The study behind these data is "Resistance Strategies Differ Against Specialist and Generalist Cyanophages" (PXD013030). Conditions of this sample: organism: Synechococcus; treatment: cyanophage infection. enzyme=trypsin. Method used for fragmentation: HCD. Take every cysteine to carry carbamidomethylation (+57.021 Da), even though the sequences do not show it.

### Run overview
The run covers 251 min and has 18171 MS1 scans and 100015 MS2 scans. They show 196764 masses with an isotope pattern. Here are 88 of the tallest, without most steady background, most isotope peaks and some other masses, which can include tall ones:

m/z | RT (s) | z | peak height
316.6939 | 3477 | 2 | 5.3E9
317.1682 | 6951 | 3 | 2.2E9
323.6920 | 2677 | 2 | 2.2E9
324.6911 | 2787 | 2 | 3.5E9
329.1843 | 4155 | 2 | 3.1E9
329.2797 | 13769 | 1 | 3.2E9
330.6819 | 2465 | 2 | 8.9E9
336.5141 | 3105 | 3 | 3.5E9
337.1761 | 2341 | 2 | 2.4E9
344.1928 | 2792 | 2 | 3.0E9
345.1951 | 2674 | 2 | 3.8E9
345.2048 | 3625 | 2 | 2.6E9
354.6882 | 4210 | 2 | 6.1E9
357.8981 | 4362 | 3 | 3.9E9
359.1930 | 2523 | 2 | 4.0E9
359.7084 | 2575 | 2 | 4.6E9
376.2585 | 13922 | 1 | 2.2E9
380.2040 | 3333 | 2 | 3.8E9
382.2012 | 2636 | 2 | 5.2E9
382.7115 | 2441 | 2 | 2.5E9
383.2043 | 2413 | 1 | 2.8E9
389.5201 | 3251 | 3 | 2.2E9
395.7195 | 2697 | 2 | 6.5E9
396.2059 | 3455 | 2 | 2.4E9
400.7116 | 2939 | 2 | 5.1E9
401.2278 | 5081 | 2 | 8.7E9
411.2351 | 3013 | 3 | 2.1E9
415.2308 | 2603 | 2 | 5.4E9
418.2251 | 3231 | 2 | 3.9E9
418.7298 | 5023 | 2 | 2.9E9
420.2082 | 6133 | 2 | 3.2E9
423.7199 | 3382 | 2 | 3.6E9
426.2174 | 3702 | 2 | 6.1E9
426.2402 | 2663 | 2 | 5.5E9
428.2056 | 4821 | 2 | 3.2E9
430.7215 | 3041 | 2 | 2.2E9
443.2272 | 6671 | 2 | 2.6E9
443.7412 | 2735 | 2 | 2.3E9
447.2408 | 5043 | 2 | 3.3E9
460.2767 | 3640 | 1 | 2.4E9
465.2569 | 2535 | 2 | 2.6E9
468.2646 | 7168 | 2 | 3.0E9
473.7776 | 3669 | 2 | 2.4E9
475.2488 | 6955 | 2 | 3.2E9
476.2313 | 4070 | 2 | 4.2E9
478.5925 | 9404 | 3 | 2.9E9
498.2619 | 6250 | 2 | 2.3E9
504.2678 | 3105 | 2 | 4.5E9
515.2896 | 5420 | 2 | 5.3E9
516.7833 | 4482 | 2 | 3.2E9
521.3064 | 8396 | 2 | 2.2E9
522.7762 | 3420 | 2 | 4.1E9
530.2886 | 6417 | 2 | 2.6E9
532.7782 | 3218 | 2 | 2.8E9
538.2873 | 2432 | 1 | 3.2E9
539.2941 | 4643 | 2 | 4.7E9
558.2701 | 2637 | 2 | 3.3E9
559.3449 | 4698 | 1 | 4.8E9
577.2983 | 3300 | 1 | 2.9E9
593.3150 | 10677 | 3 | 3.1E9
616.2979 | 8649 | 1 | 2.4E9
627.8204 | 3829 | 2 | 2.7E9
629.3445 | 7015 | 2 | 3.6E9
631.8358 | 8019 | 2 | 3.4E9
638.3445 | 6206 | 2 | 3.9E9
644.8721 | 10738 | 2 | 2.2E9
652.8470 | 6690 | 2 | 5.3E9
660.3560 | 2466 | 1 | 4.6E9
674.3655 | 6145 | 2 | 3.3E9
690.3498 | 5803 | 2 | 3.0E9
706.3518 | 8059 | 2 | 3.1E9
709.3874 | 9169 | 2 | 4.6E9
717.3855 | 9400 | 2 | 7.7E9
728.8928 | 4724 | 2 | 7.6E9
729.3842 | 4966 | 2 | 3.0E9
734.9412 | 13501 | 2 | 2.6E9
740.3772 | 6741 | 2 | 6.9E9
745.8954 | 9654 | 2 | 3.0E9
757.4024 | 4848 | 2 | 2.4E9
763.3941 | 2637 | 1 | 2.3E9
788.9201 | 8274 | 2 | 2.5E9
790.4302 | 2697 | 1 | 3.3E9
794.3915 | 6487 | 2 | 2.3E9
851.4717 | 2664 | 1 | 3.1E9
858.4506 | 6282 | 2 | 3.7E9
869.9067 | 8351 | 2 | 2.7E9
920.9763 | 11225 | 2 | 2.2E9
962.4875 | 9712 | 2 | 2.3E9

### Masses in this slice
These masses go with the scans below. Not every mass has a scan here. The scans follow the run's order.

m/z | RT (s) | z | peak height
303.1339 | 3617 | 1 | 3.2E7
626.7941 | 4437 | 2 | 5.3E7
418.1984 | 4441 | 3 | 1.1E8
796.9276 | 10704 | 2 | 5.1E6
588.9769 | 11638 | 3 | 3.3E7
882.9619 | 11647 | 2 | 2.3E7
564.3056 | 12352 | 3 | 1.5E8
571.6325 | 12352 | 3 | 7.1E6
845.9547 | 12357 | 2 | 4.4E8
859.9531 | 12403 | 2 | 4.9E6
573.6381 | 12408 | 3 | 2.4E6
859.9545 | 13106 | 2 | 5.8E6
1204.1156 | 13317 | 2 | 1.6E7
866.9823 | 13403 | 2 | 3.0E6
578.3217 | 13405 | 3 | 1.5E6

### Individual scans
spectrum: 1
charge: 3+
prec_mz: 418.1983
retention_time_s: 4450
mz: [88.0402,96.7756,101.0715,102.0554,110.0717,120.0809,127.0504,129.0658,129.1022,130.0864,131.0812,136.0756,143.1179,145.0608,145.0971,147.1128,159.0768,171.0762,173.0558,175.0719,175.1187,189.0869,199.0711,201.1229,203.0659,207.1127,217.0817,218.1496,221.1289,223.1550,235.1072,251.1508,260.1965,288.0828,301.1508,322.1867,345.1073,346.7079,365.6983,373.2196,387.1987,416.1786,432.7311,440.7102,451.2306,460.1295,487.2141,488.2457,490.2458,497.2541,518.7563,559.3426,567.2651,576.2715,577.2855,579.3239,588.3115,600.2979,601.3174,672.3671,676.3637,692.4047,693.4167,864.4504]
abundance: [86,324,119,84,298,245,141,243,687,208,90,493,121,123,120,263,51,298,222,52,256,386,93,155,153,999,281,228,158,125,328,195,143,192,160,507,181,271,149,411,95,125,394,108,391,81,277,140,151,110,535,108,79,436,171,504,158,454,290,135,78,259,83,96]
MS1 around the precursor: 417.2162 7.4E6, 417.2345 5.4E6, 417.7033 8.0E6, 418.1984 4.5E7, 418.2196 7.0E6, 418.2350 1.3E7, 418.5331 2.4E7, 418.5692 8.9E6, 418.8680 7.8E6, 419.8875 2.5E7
Top candidate: TDGDGDIKEFR
Posterior probability: 0.99
Other candidates: none close
Fragment ions:
m/z 175.12: y1
m/z 322.19: y2
m/z 451.23: y3
m/z 579.32: y4
m/z 692.40: y5
m/z 346.71: y5 2+
m/z 864.45: y7
m/z 432.73: y7 2+
m/z 490.25: y8 2+
m/z 518.76: y9 2+
m/z 576.27: y10 2+
m/z 217.08: b2
m/z 567.27: y10-H2O 2+
m/z 199.07: b2-H2O
m/z 189.09: a2
m/z 288.08: int. DGD
m/z 88.04: D immonium
m/z 102.06: E immonium
m/z 120.08: F immonium

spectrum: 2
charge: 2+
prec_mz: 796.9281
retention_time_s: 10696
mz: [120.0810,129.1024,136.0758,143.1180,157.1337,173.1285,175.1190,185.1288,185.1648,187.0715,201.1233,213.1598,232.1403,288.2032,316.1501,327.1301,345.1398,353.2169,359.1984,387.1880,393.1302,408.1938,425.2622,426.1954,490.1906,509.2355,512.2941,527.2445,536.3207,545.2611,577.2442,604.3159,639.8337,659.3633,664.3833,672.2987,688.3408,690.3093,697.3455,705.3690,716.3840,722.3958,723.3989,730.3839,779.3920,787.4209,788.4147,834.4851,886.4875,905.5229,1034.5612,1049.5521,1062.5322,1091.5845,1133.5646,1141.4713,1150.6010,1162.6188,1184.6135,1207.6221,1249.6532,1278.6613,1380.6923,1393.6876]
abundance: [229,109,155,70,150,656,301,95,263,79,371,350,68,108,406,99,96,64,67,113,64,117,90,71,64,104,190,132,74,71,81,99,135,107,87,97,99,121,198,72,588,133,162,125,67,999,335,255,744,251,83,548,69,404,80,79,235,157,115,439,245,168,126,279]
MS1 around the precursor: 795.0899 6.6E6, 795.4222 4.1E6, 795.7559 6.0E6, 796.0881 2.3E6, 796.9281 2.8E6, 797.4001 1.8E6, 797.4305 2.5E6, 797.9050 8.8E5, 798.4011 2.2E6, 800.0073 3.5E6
Top candidate: VLMSAGEAGLQTFIR
Posterior probability: 0.99
Other candidates: none close
Fragment ions:
m/z 175.12: y1
m/z 288.20: y2
m/z 536.32: y4
m/z 664.38: y5
m/z 834.49: y7
m/z 905.52: y8
m/z 1034.56: y9
m/z 1091.58: y10
m/z 1162.62: y11
m/z 1249.65: y12
m/z 1380.69: y13
m/z 213.16: b2
m/z 688.34: b7
m/z 185.16: a2
m/z 788.41: precursor-NH3 2+
m/z 345.14: int. SAGE
m/z 120.08: F immonium

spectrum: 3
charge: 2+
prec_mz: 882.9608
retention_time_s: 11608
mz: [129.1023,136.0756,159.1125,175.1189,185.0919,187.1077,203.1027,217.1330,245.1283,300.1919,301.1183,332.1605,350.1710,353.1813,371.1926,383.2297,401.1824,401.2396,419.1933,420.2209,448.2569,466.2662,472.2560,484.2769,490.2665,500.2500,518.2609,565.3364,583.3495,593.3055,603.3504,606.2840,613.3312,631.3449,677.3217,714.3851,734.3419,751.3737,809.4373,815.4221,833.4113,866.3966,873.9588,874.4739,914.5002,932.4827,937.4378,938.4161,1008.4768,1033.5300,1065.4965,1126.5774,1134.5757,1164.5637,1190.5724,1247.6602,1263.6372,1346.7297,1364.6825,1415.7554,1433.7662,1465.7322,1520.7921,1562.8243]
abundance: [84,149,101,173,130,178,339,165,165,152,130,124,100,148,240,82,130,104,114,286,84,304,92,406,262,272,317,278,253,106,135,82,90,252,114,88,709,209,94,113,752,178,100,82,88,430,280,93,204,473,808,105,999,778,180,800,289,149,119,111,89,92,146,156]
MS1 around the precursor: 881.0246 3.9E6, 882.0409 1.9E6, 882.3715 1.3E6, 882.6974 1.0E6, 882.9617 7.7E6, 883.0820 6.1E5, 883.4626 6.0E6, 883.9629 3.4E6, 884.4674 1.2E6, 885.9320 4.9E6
Top candidate: SVITTVVGAADSASRFPS
Posterior probability: 0.99
Other candidates: none close
Fragment ions:
m/z 203.10: y2
m/z 350.17: y3
m/z 593.31: y5
m/z 751.37: y7
m/z 866.40: y8
m/z 937.44: y9
m/z 1008.48: y10
m/z 1065.50: y11
m/z 1164.56: y12
m/z 1263.64: y13
m/z 1364.68: y14
m/z 1465.73: y15
m/z 187.11: b2
m/z 300.19: b3
m/z 401.24: b4
m/z 1415.76: b15
m/z 1562.82: b16
m/z 185.09: y2-H2O
m/z 332.16: y3-H2O
m/z 734.34: y7-NH3
m/z 383.23: b4-H2O
m/z 484.28: b5-H2O
m/z 583.35: b6-H2O
m/z 159.11: a2
m/z 873.96: precursor-H2O 2+
m/z 217.13: int. FP-CO
m/z 245.13: int. FP

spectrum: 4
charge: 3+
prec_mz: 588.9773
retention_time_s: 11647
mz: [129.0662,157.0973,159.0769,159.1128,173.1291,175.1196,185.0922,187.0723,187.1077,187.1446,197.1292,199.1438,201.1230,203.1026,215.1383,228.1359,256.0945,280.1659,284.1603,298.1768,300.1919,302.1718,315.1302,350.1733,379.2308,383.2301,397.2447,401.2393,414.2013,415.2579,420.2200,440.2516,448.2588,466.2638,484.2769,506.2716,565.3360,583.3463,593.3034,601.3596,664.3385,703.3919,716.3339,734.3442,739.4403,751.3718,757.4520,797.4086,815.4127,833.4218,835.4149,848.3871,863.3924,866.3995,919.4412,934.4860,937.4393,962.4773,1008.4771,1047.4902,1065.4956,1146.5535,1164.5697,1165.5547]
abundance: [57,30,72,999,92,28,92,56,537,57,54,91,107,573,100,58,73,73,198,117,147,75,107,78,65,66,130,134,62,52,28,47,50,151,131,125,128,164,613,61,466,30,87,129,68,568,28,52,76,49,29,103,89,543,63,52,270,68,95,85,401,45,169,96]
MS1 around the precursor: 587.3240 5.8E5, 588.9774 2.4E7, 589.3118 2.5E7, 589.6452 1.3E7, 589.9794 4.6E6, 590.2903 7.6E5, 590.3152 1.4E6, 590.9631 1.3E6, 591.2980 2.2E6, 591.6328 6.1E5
Same neutral mass as scan 3, in a different charge state. Shared peaks include scan 3's y3, y5, y7, y8, y9, y10, y11 and y12.
Top candidate: SVITTVVGAADSASRFPS
Posterior probability: 0.99
Other candidates: none close
Fragment ions:
m/z 203.10: y2
m/z 350.17: y3
m/z 506.27: y4
m/z 593.30: y5
m/z 664.34: y6
m/z 751.37: y7
m/z 866.40: y8
m/z 937.44: y9
m/z 1008.48: y10
m/z 1065.50: y11
m/z 1164.57: y12
m/z 187.11: b2
m/z 300.19: b3
m/z 401.24: b4
m/z 601.36: b6
m/z 757.45: b8
m/z 185.09: y2-H2O
m/z 734.34: y7-NH3
m/z 848.39: y8-H2O
m/z 1047.49: y11-H2O
m/z 1146.55: y12-H2O
m/z 383.23: b4-H2O
m/z 484.28: b5-H2O
m/z 583.35: b6-H2O
m/z 739.44: b8-H2O
m/z 159.11: a2
m/z 129.07: int. GA
m/z 157.10: int. VG
m/z 159.08: int. SA
m/z 173.13: int. TV-CO
m/z 187.07: int. AD
m/z 187.14: int. IT-CO
m/z 197.13: int. IT-H2O
m/z 199.14: int. VV
m/z 201.12: int. TV
m/z 215.14: int. IT
m/z 228.14: int. VGA
m/z 284.16: int. TTV-H2O
m/z 302.17: int. TTV
m/z 315.13: int. GAAD
m/z 415.26: int. VITT

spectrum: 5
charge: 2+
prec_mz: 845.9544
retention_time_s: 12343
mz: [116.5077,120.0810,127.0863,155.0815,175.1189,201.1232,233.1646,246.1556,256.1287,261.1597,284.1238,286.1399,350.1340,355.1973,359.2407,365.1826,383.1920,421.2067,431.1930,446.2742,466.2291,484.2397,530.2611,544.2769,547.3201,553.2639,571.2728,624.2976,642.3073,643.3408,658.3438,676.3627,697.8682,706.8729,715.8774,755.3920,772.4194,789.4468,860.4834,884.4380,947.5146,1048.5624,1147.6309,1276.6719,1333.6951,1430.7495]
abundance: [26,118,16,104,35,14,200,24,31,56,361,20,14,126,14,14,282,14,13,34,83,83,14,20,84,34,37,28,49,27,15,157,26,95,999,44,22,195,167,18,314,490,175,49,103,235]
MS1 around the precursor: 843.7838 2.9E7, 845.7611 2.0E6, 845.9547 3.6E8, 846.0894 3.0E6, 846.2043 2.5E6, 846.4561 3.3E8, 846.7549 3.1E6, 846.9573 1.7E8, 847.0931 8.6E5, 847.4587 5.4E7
Top candidate: FLPGEVTSAIETSLAR
Posterior probability: 0.99
Other candidates: none close
Fragment ions:
m/z 175.12: y1
m/z 246.16: y2
m/z 359.24: y3
m/z 446.27: y4
m/z 547.32: y5
m/z 676.36: y6
m/z 789.45: y7
m/z 860.48: y8
m/z 947.51: y9
m/z 1048.56: y10
m/z 1147.63: y11
m/z 1276.67: y12
m/z 1333.70: y13
m/z 1430.75: y14
m/z 715.88: y14 2+
m/z 772.42: y15 2+
m/z 261.16: b2
m/z 544.28: b5
m/z 643.34: b6
m/z 706.87: y14-H2O 2+
m/z 233.16: a2
m/z 127.09: int. PG-CO
m/z 155.08: int. PG
m/z 201.12: int. VT
m/z 284.12: int. PGE
m/z 286.14: int. GEV
m/z 383.19: int. PGEV
m/z 484.24: int. PGEVT
m/z 571.27: int. PGEVTS
m/z 120.08: F immonium

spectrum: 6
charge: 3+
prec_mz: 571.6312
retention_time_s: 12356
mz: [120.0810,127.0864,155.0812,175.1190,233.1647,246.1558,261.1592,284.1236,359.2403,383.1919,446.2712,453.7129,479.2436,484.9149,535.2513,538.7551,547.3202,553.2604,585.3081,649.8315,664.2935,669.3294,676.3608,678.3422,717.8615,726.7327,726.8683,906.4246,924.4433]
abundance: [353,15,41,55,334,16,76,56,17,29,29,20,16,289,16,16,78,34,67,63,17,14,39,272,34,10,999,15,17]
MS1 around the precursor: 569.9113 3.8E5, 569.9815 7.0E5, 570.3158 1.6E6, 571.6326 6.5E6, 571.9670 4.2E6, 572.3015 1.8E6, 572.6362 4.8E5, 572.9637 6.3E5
Against scan 5, the neutral mass is about 21.98 Da heavier. Shared peaks include that scan's b2, y1, y2, y3, y4, y5 and y6. Moved by the same mass, divided by the ion's charge: that scan's y14 2+ to 726.87.
Top candidate: FLPGEVTSAIETSLAR with a sodium ion in place of a proton (+21.982 Da) (unlocalised)
Posterior probability: 0.90
Other candidates: none close
Fragment ions:
m/z 175.12: y1
m/z 246.16: y2
m/z 359.24: y3
m/z 446.27: y4
m/z 547.32: y5
m/z 676.36: y6
m/z 649.83: y12 2+
m/z 678.34: y13 2+
m/z 726.87: y14 2+
m/z 484.91: y14 3+
m/z 261.16: b2
m/z 924.44: b9
m/z 717.86: y14-H2O 2+
m/z 906.42: b9-H2O
m/z 233.16: a2
m/z 127.09: int. PG-CO
m/z 155.08: int. PG
m/z 120.08: F immonium

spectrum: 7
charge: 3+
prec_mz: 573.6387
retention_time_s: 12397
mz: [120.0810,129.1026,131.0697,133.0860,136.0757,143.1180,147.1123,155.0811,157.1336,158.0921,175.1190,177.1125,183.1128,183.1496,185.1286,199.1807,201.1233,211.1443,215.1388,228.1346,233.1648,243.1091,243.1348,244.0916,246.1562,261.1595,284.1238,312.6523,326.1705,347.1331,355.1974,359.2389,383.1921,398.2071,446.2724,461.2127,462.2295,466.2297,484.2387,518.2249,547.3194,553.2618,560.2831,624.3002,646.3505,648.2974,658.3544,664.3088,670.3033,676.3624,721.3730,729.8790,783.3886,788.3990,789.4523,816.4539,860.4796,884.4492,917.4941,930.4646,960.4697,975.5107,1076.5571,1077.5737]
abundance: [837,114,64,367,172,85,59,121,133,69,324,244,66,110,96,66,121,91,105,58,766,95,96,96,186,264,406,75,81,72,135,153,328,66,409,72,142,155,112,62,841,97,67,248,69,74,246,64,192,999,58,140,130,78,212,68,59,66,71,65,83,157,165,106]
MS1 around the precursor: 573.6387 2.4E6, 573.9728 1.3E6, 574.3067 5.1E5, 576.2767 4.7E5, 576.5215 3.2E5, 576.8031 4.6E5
Relative to scan 5, the neutral mass is about 28.00 Da heavier. Recurring here: scan 5's y1, y2, y3, y4, y5, y6, y7 and y8. Shifted by that mass, divided by the ion's charge: that scan's y9 to 975.51, y10 to 1076.56, y14 2+ to 729.88.
Top candidate: FLPGEVTS(fo)AIETSLAR
Posterior probability: 0.90
Other candidates: none close
Fragment ions:
m/z 175.12: y1
m/z 246.16: y2
m/z 359.24: y3
m/z 446.27: y4
m/z 547.32: y5
m/z 676.36: y6
m/z 789.45: y7
m/z 860.48: y8
m/z 975.51: y9
m/z 1076.56: y10
m/z 729.88: y14 2+
m/z 261.16: b2
m/z 930.46: b9
m/z 158.09: y1-NH3
m/z 658.35: y6-H2O
m/z 233.16: a2
m/z 155.08: int. PG
m/z 157.13: int. AI-CO
m/z 183.11: int. VT-H2O
m/z 183.15: int. LP-CO
m/z 185.13: int. AI
m/z 201.12: int. VT
m/z 211.14: int. LP
m/z 215.14: int. IE-CO
m/z 243.13: int. IE
m/z 284.12: int. PGE
m/z 383.19: int. PGEV
m/z 484.24: int. PGEVT
m/z 120.08: F immonium

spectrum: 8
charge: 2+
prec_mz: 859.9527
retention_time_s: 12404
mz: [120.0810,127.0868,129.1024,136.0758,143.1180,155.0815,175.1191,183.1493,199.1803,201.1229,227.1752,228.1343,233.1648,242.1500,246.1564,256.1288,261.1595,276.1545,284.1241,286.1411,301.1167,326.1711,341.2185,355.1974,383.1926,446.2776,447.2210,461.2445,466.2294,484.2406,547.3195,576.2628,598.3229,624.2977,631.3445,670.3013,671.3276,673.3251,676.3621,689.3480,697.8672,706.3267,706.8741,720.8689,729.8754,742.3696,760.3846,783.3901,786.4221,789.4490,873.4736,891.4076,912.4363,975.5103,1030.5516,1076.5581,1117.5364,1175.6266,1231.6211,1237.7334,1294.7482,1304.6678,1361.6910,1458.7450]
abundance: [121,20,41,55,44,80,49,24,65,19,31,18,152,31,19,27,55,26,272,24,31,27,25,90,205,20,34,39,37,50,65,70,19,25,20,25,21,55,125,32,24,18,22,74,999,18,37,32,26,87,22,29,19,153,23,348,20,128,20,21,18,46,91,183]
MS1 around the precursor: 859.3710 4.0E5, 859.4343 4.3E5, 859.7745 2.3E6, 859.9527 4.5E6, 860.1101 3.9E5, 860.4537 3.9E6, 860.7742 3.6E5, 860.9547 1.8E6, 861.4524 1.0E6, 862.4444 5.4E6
The same neutral mass as scan 7, at another charge and at about the same time. Shared peaks include that scan's y1, y2, y5, y6, y7, y9, y10 and y14 2+.
Top candidate: FLPGEVTS(fo)AIETSLAR
Posterior probability: 0.85
Other candidates: none close
Fragment ions:
m/z 175.12: y1
m/z 246.16: y2
m/z 547.32: y5
m/z 676.36: y6
m/z 789.45: y7
m/z 975.51: y9
m/z 1076.56: y10
m/z 1175.63: y11
m/z 1304.67: y12
m/z 1361.69: y13
m/z 1458.75: y14
m/z 729.88: y14 2+
m/z 786.42: y15 2+
m/z 261.16: b2
m/z 720.87: y14-H2O 2+
m/z 233.16: a2
m/z 127.09: int. PG-CO
m/z 155.08: int. PG
m/z 201.12: int. VT
m/z 284.12: int. PGE
m/z 286.14: int. GEV
m/z 383.19: int. PGEV
m/z 484.24: int. PGEVT
m/z 120.08: F immonium

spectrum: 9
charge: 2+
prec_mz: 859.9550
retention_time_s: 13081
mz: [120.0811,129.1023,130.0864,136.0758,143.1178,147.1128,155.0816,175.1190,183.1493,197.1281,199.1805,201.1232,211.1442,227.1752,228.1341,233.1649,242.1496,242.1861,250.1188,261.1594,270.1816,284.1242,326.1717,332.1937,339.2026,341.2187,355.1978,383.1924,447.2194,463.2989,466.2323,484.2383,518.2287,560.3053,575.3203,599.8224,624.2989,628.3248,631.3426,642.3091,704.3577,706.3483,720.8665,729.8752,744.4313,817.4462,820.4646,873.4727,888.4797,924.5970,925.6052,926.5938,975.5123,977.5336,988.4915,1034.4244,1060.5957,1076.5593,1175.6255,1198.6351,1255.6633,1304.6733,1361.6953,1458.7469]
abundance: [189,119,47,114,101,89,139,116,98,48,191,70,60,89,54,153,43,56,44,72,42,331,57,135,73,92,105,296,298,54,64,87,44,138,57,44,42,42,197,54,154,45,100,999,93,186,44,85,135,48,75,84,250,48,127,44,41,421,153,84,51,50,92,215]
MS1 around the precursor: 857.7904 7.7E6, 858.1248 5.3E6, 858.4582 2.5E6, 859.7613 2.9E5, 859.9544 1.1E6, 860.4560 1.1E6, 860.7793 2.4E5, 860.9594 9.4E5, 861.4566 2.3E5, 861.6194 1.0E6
The same neutral mass as scan 7, at another charge, but 11 min later. A modification may sit on another residue here, which would move the fragments between the two sites. Shared peaks include that scan's b2, y1, y9, y10 and y14 2+.
Top candidate: FLPGEVTSAIETS(fo)LAR
Posterior probability: 0.55
Other candidates: FLPGEVTSAIET(fo)SLAR 0.35
Fragment ions, taking the likeliest candidate:
m/z 175.12: y1
m/z 575.32: y5
m/z 704.36: y6
m/z 817.45: y7
m/z 888.48: y8
m/z 975.51: y9
m/z 1076.56: y10
m/z 1175.63: y11
m/z 1304.67: y12
m/z 1361.70: y13
m/z 1458.75: y14
m/z 729.88: y14 2+
m/z 261.16: b2
m/z 720.87: y14-H2O 2+
m/z 233.16: a2
m/z 155.08: int. PG
m/z 183.15: int. LP-CO
m/z 201.12: int. VT
m/z 211.14: int. LP
m/z 284.12: int. PGE
m/z 383.19: int. PGEV
m/z 484.24: int. PGEVT
m/z 120.08: F immonium

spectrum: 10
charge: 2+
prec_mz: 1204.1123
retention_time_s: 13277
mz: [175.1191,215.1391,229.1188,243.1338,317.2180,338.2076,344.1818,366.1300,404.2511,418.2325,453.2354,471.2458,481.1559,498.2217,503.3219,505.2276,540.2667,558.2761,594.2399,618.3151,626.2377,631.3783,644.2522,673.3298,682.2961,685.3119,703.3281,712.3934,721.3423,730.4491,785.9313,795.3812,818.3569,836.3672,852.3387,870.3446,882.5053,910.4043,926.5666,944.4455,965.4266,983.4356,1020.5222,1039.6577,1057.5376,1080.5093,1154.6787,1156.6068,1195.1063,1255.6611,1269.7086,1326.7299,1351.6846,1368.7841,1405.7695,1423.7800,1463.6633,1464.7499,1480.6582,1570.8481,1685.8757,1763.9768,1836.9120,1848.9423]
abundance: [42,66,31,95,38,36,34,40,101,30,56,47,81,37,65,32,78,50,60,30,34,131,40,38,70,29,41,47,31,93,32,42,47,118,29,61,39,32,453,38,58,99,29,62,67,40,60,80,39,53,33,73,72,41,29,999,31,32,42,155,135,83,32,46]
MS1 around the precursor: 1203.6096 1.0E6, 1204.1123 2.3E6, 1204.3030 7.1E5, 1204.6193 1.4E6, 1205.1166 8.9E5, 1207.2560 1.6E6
Top candidate: ELLDSYDFPGDDIPVVQVSGLK at M+1
Posterior probability: 0.90
Other candidates: none close
Fragment ions:
m/z 317.22: y3
m/z 404.25: y4
m/z 503.32: y5
m/z 631.38: y6
m/z 730.45: y7
m/z 926.57: y9
m/z 1039.66: y10
m/z 1154.68: y11
m/z 1269.71: y12
m/z 1326.73: y13
m/z 1423.78: y14
m/z 712.39: y14 2+
m/z 1570.85: y15
m/z 785.93: y15 2+
m/z 1685.88: y16
m/z 1848.94: y17
m/z 243.13: b2
m/z 471.25: b4
m/z 558.28: b5
m/z 721.34: b6
m/z 836.37: b7
m/z 983.44: b8
m/z 1480.66: b13
m/z 1405.77: y14-H2O
m/z 338.21: b3-H2O
m/z 453.24: b4-H2O
m/z 540.27: b5-H2O
m/z 703.33: b6-H2O
m/z 818.36: b7-H2O
m/z 965.43: b8-H2O
m/z 215.14: a2
m/z 1195.11: precursor-NH3 2+
m/z 229.12: int. LD
m/z 366.13: int. DSY
m/z 481.16: int. DSYD
m/z 498.22: int. PGDDI

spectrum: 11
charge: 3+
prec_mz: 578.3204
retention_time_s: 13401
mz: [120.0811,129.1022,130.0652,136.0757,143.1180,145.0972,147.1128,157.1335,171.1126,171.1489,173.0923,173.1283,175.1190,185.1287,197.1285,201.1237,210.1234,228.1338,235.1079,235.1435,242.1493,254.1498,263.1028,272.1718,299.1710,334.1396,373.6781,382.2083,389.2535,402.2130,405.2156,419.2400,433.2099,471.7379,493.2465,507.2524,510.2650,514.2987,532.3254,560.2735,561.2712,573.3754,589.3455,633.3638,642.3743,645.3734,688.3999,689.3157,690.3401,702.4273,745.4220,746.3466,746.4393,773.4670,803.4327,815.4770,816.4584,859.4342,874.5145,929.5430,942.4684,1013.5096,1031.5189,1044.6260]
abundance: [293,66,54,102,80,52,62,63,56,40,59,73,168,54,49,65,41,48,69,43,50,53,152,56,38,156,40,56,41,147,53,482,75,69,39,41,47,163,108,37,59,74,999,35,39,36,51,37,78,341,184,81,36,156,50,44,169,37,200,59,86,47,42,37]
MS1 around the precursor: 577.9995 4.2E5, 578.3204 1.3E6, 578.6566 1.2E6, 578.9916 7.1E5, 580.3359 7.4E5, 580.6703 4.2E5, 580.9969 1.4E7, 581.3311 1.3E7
Top candidate: FDAVQQGLTALGIPFR
Posterior probability: 0.99
Other candidates: none close
Fragment ions:
m/z 175.12: y1
m/z 419.24: y3
m/z 210.12: y3 2+
m/z 532.33: y4
m/z 589.35: y5
m/z 702.43: y6
m/z 773.47: y7
m/z 874.51: y8
m/z 1044.63: y10
m/z 263.10: b2
m/z 334.14: b3
m/z 433.21: b4
m/z 561.27: b5
m/z 746.35: b7
m/z 859.43: b8
m/z 1031.52: b10
m/z 402.21: y3-NH3
m/z 514.30: y10-NH3 2+
m/z 942.47: b9-H2O
m/z 1013.51: b10-H2O
m/z 235.11: a2
m/z 405.22: a4
m/z 143.12: int. AV-CO
m/z 145.10: int. TA-CO
m/z 157.13: int. AL-CO
m/z 171.11: int. AV
m/z 173.09: int. TA
m/z 185.13: int. AL
m/z 228.13: int. VQ
m/z 242.15: int. ALG
m/z 299.17: int. AVQ
m/z 120.08: F immonium

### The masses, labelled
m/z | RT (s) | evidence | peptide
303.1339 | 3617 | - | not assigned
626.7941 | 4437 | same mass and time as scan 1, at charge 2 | TDGDGDIKEFR
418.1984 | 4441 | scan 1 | TDGDGDIKEFR
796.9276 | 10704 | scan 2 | VLMSAGEAGLQTFIR
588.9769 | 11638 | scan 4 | SVITTVVGAADSASRFPS
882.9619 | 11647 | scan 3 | SVITTVVGAADSASRFPS
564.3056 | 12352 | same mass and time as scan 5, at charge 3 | FLPGEVTSAIETSLAR
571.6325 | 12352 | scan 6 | FLPGEVTSAIETSLAR plus a sodium ion in place of a proton (+21.982 Da), site not determined
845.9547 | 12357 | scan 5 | FLPGEVTSAIETSLAR
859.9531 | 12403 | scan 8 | FLPGEVTS(fo)AIETSLAR
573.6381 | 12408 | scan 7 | FLPGEVTS(fo)AIETSLAR
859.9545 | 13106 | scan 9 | FLPGEVTSAIETS(fo)LAR (site uncertain)
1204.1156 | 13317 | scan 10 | ELLDSYDFPGDDIPVVQVSGLK at M+1
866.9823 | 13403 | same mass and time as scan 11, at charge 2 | FDAVQQGLTALGIPFR
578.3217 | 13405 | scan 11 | FDAVQQGLTALGIPFR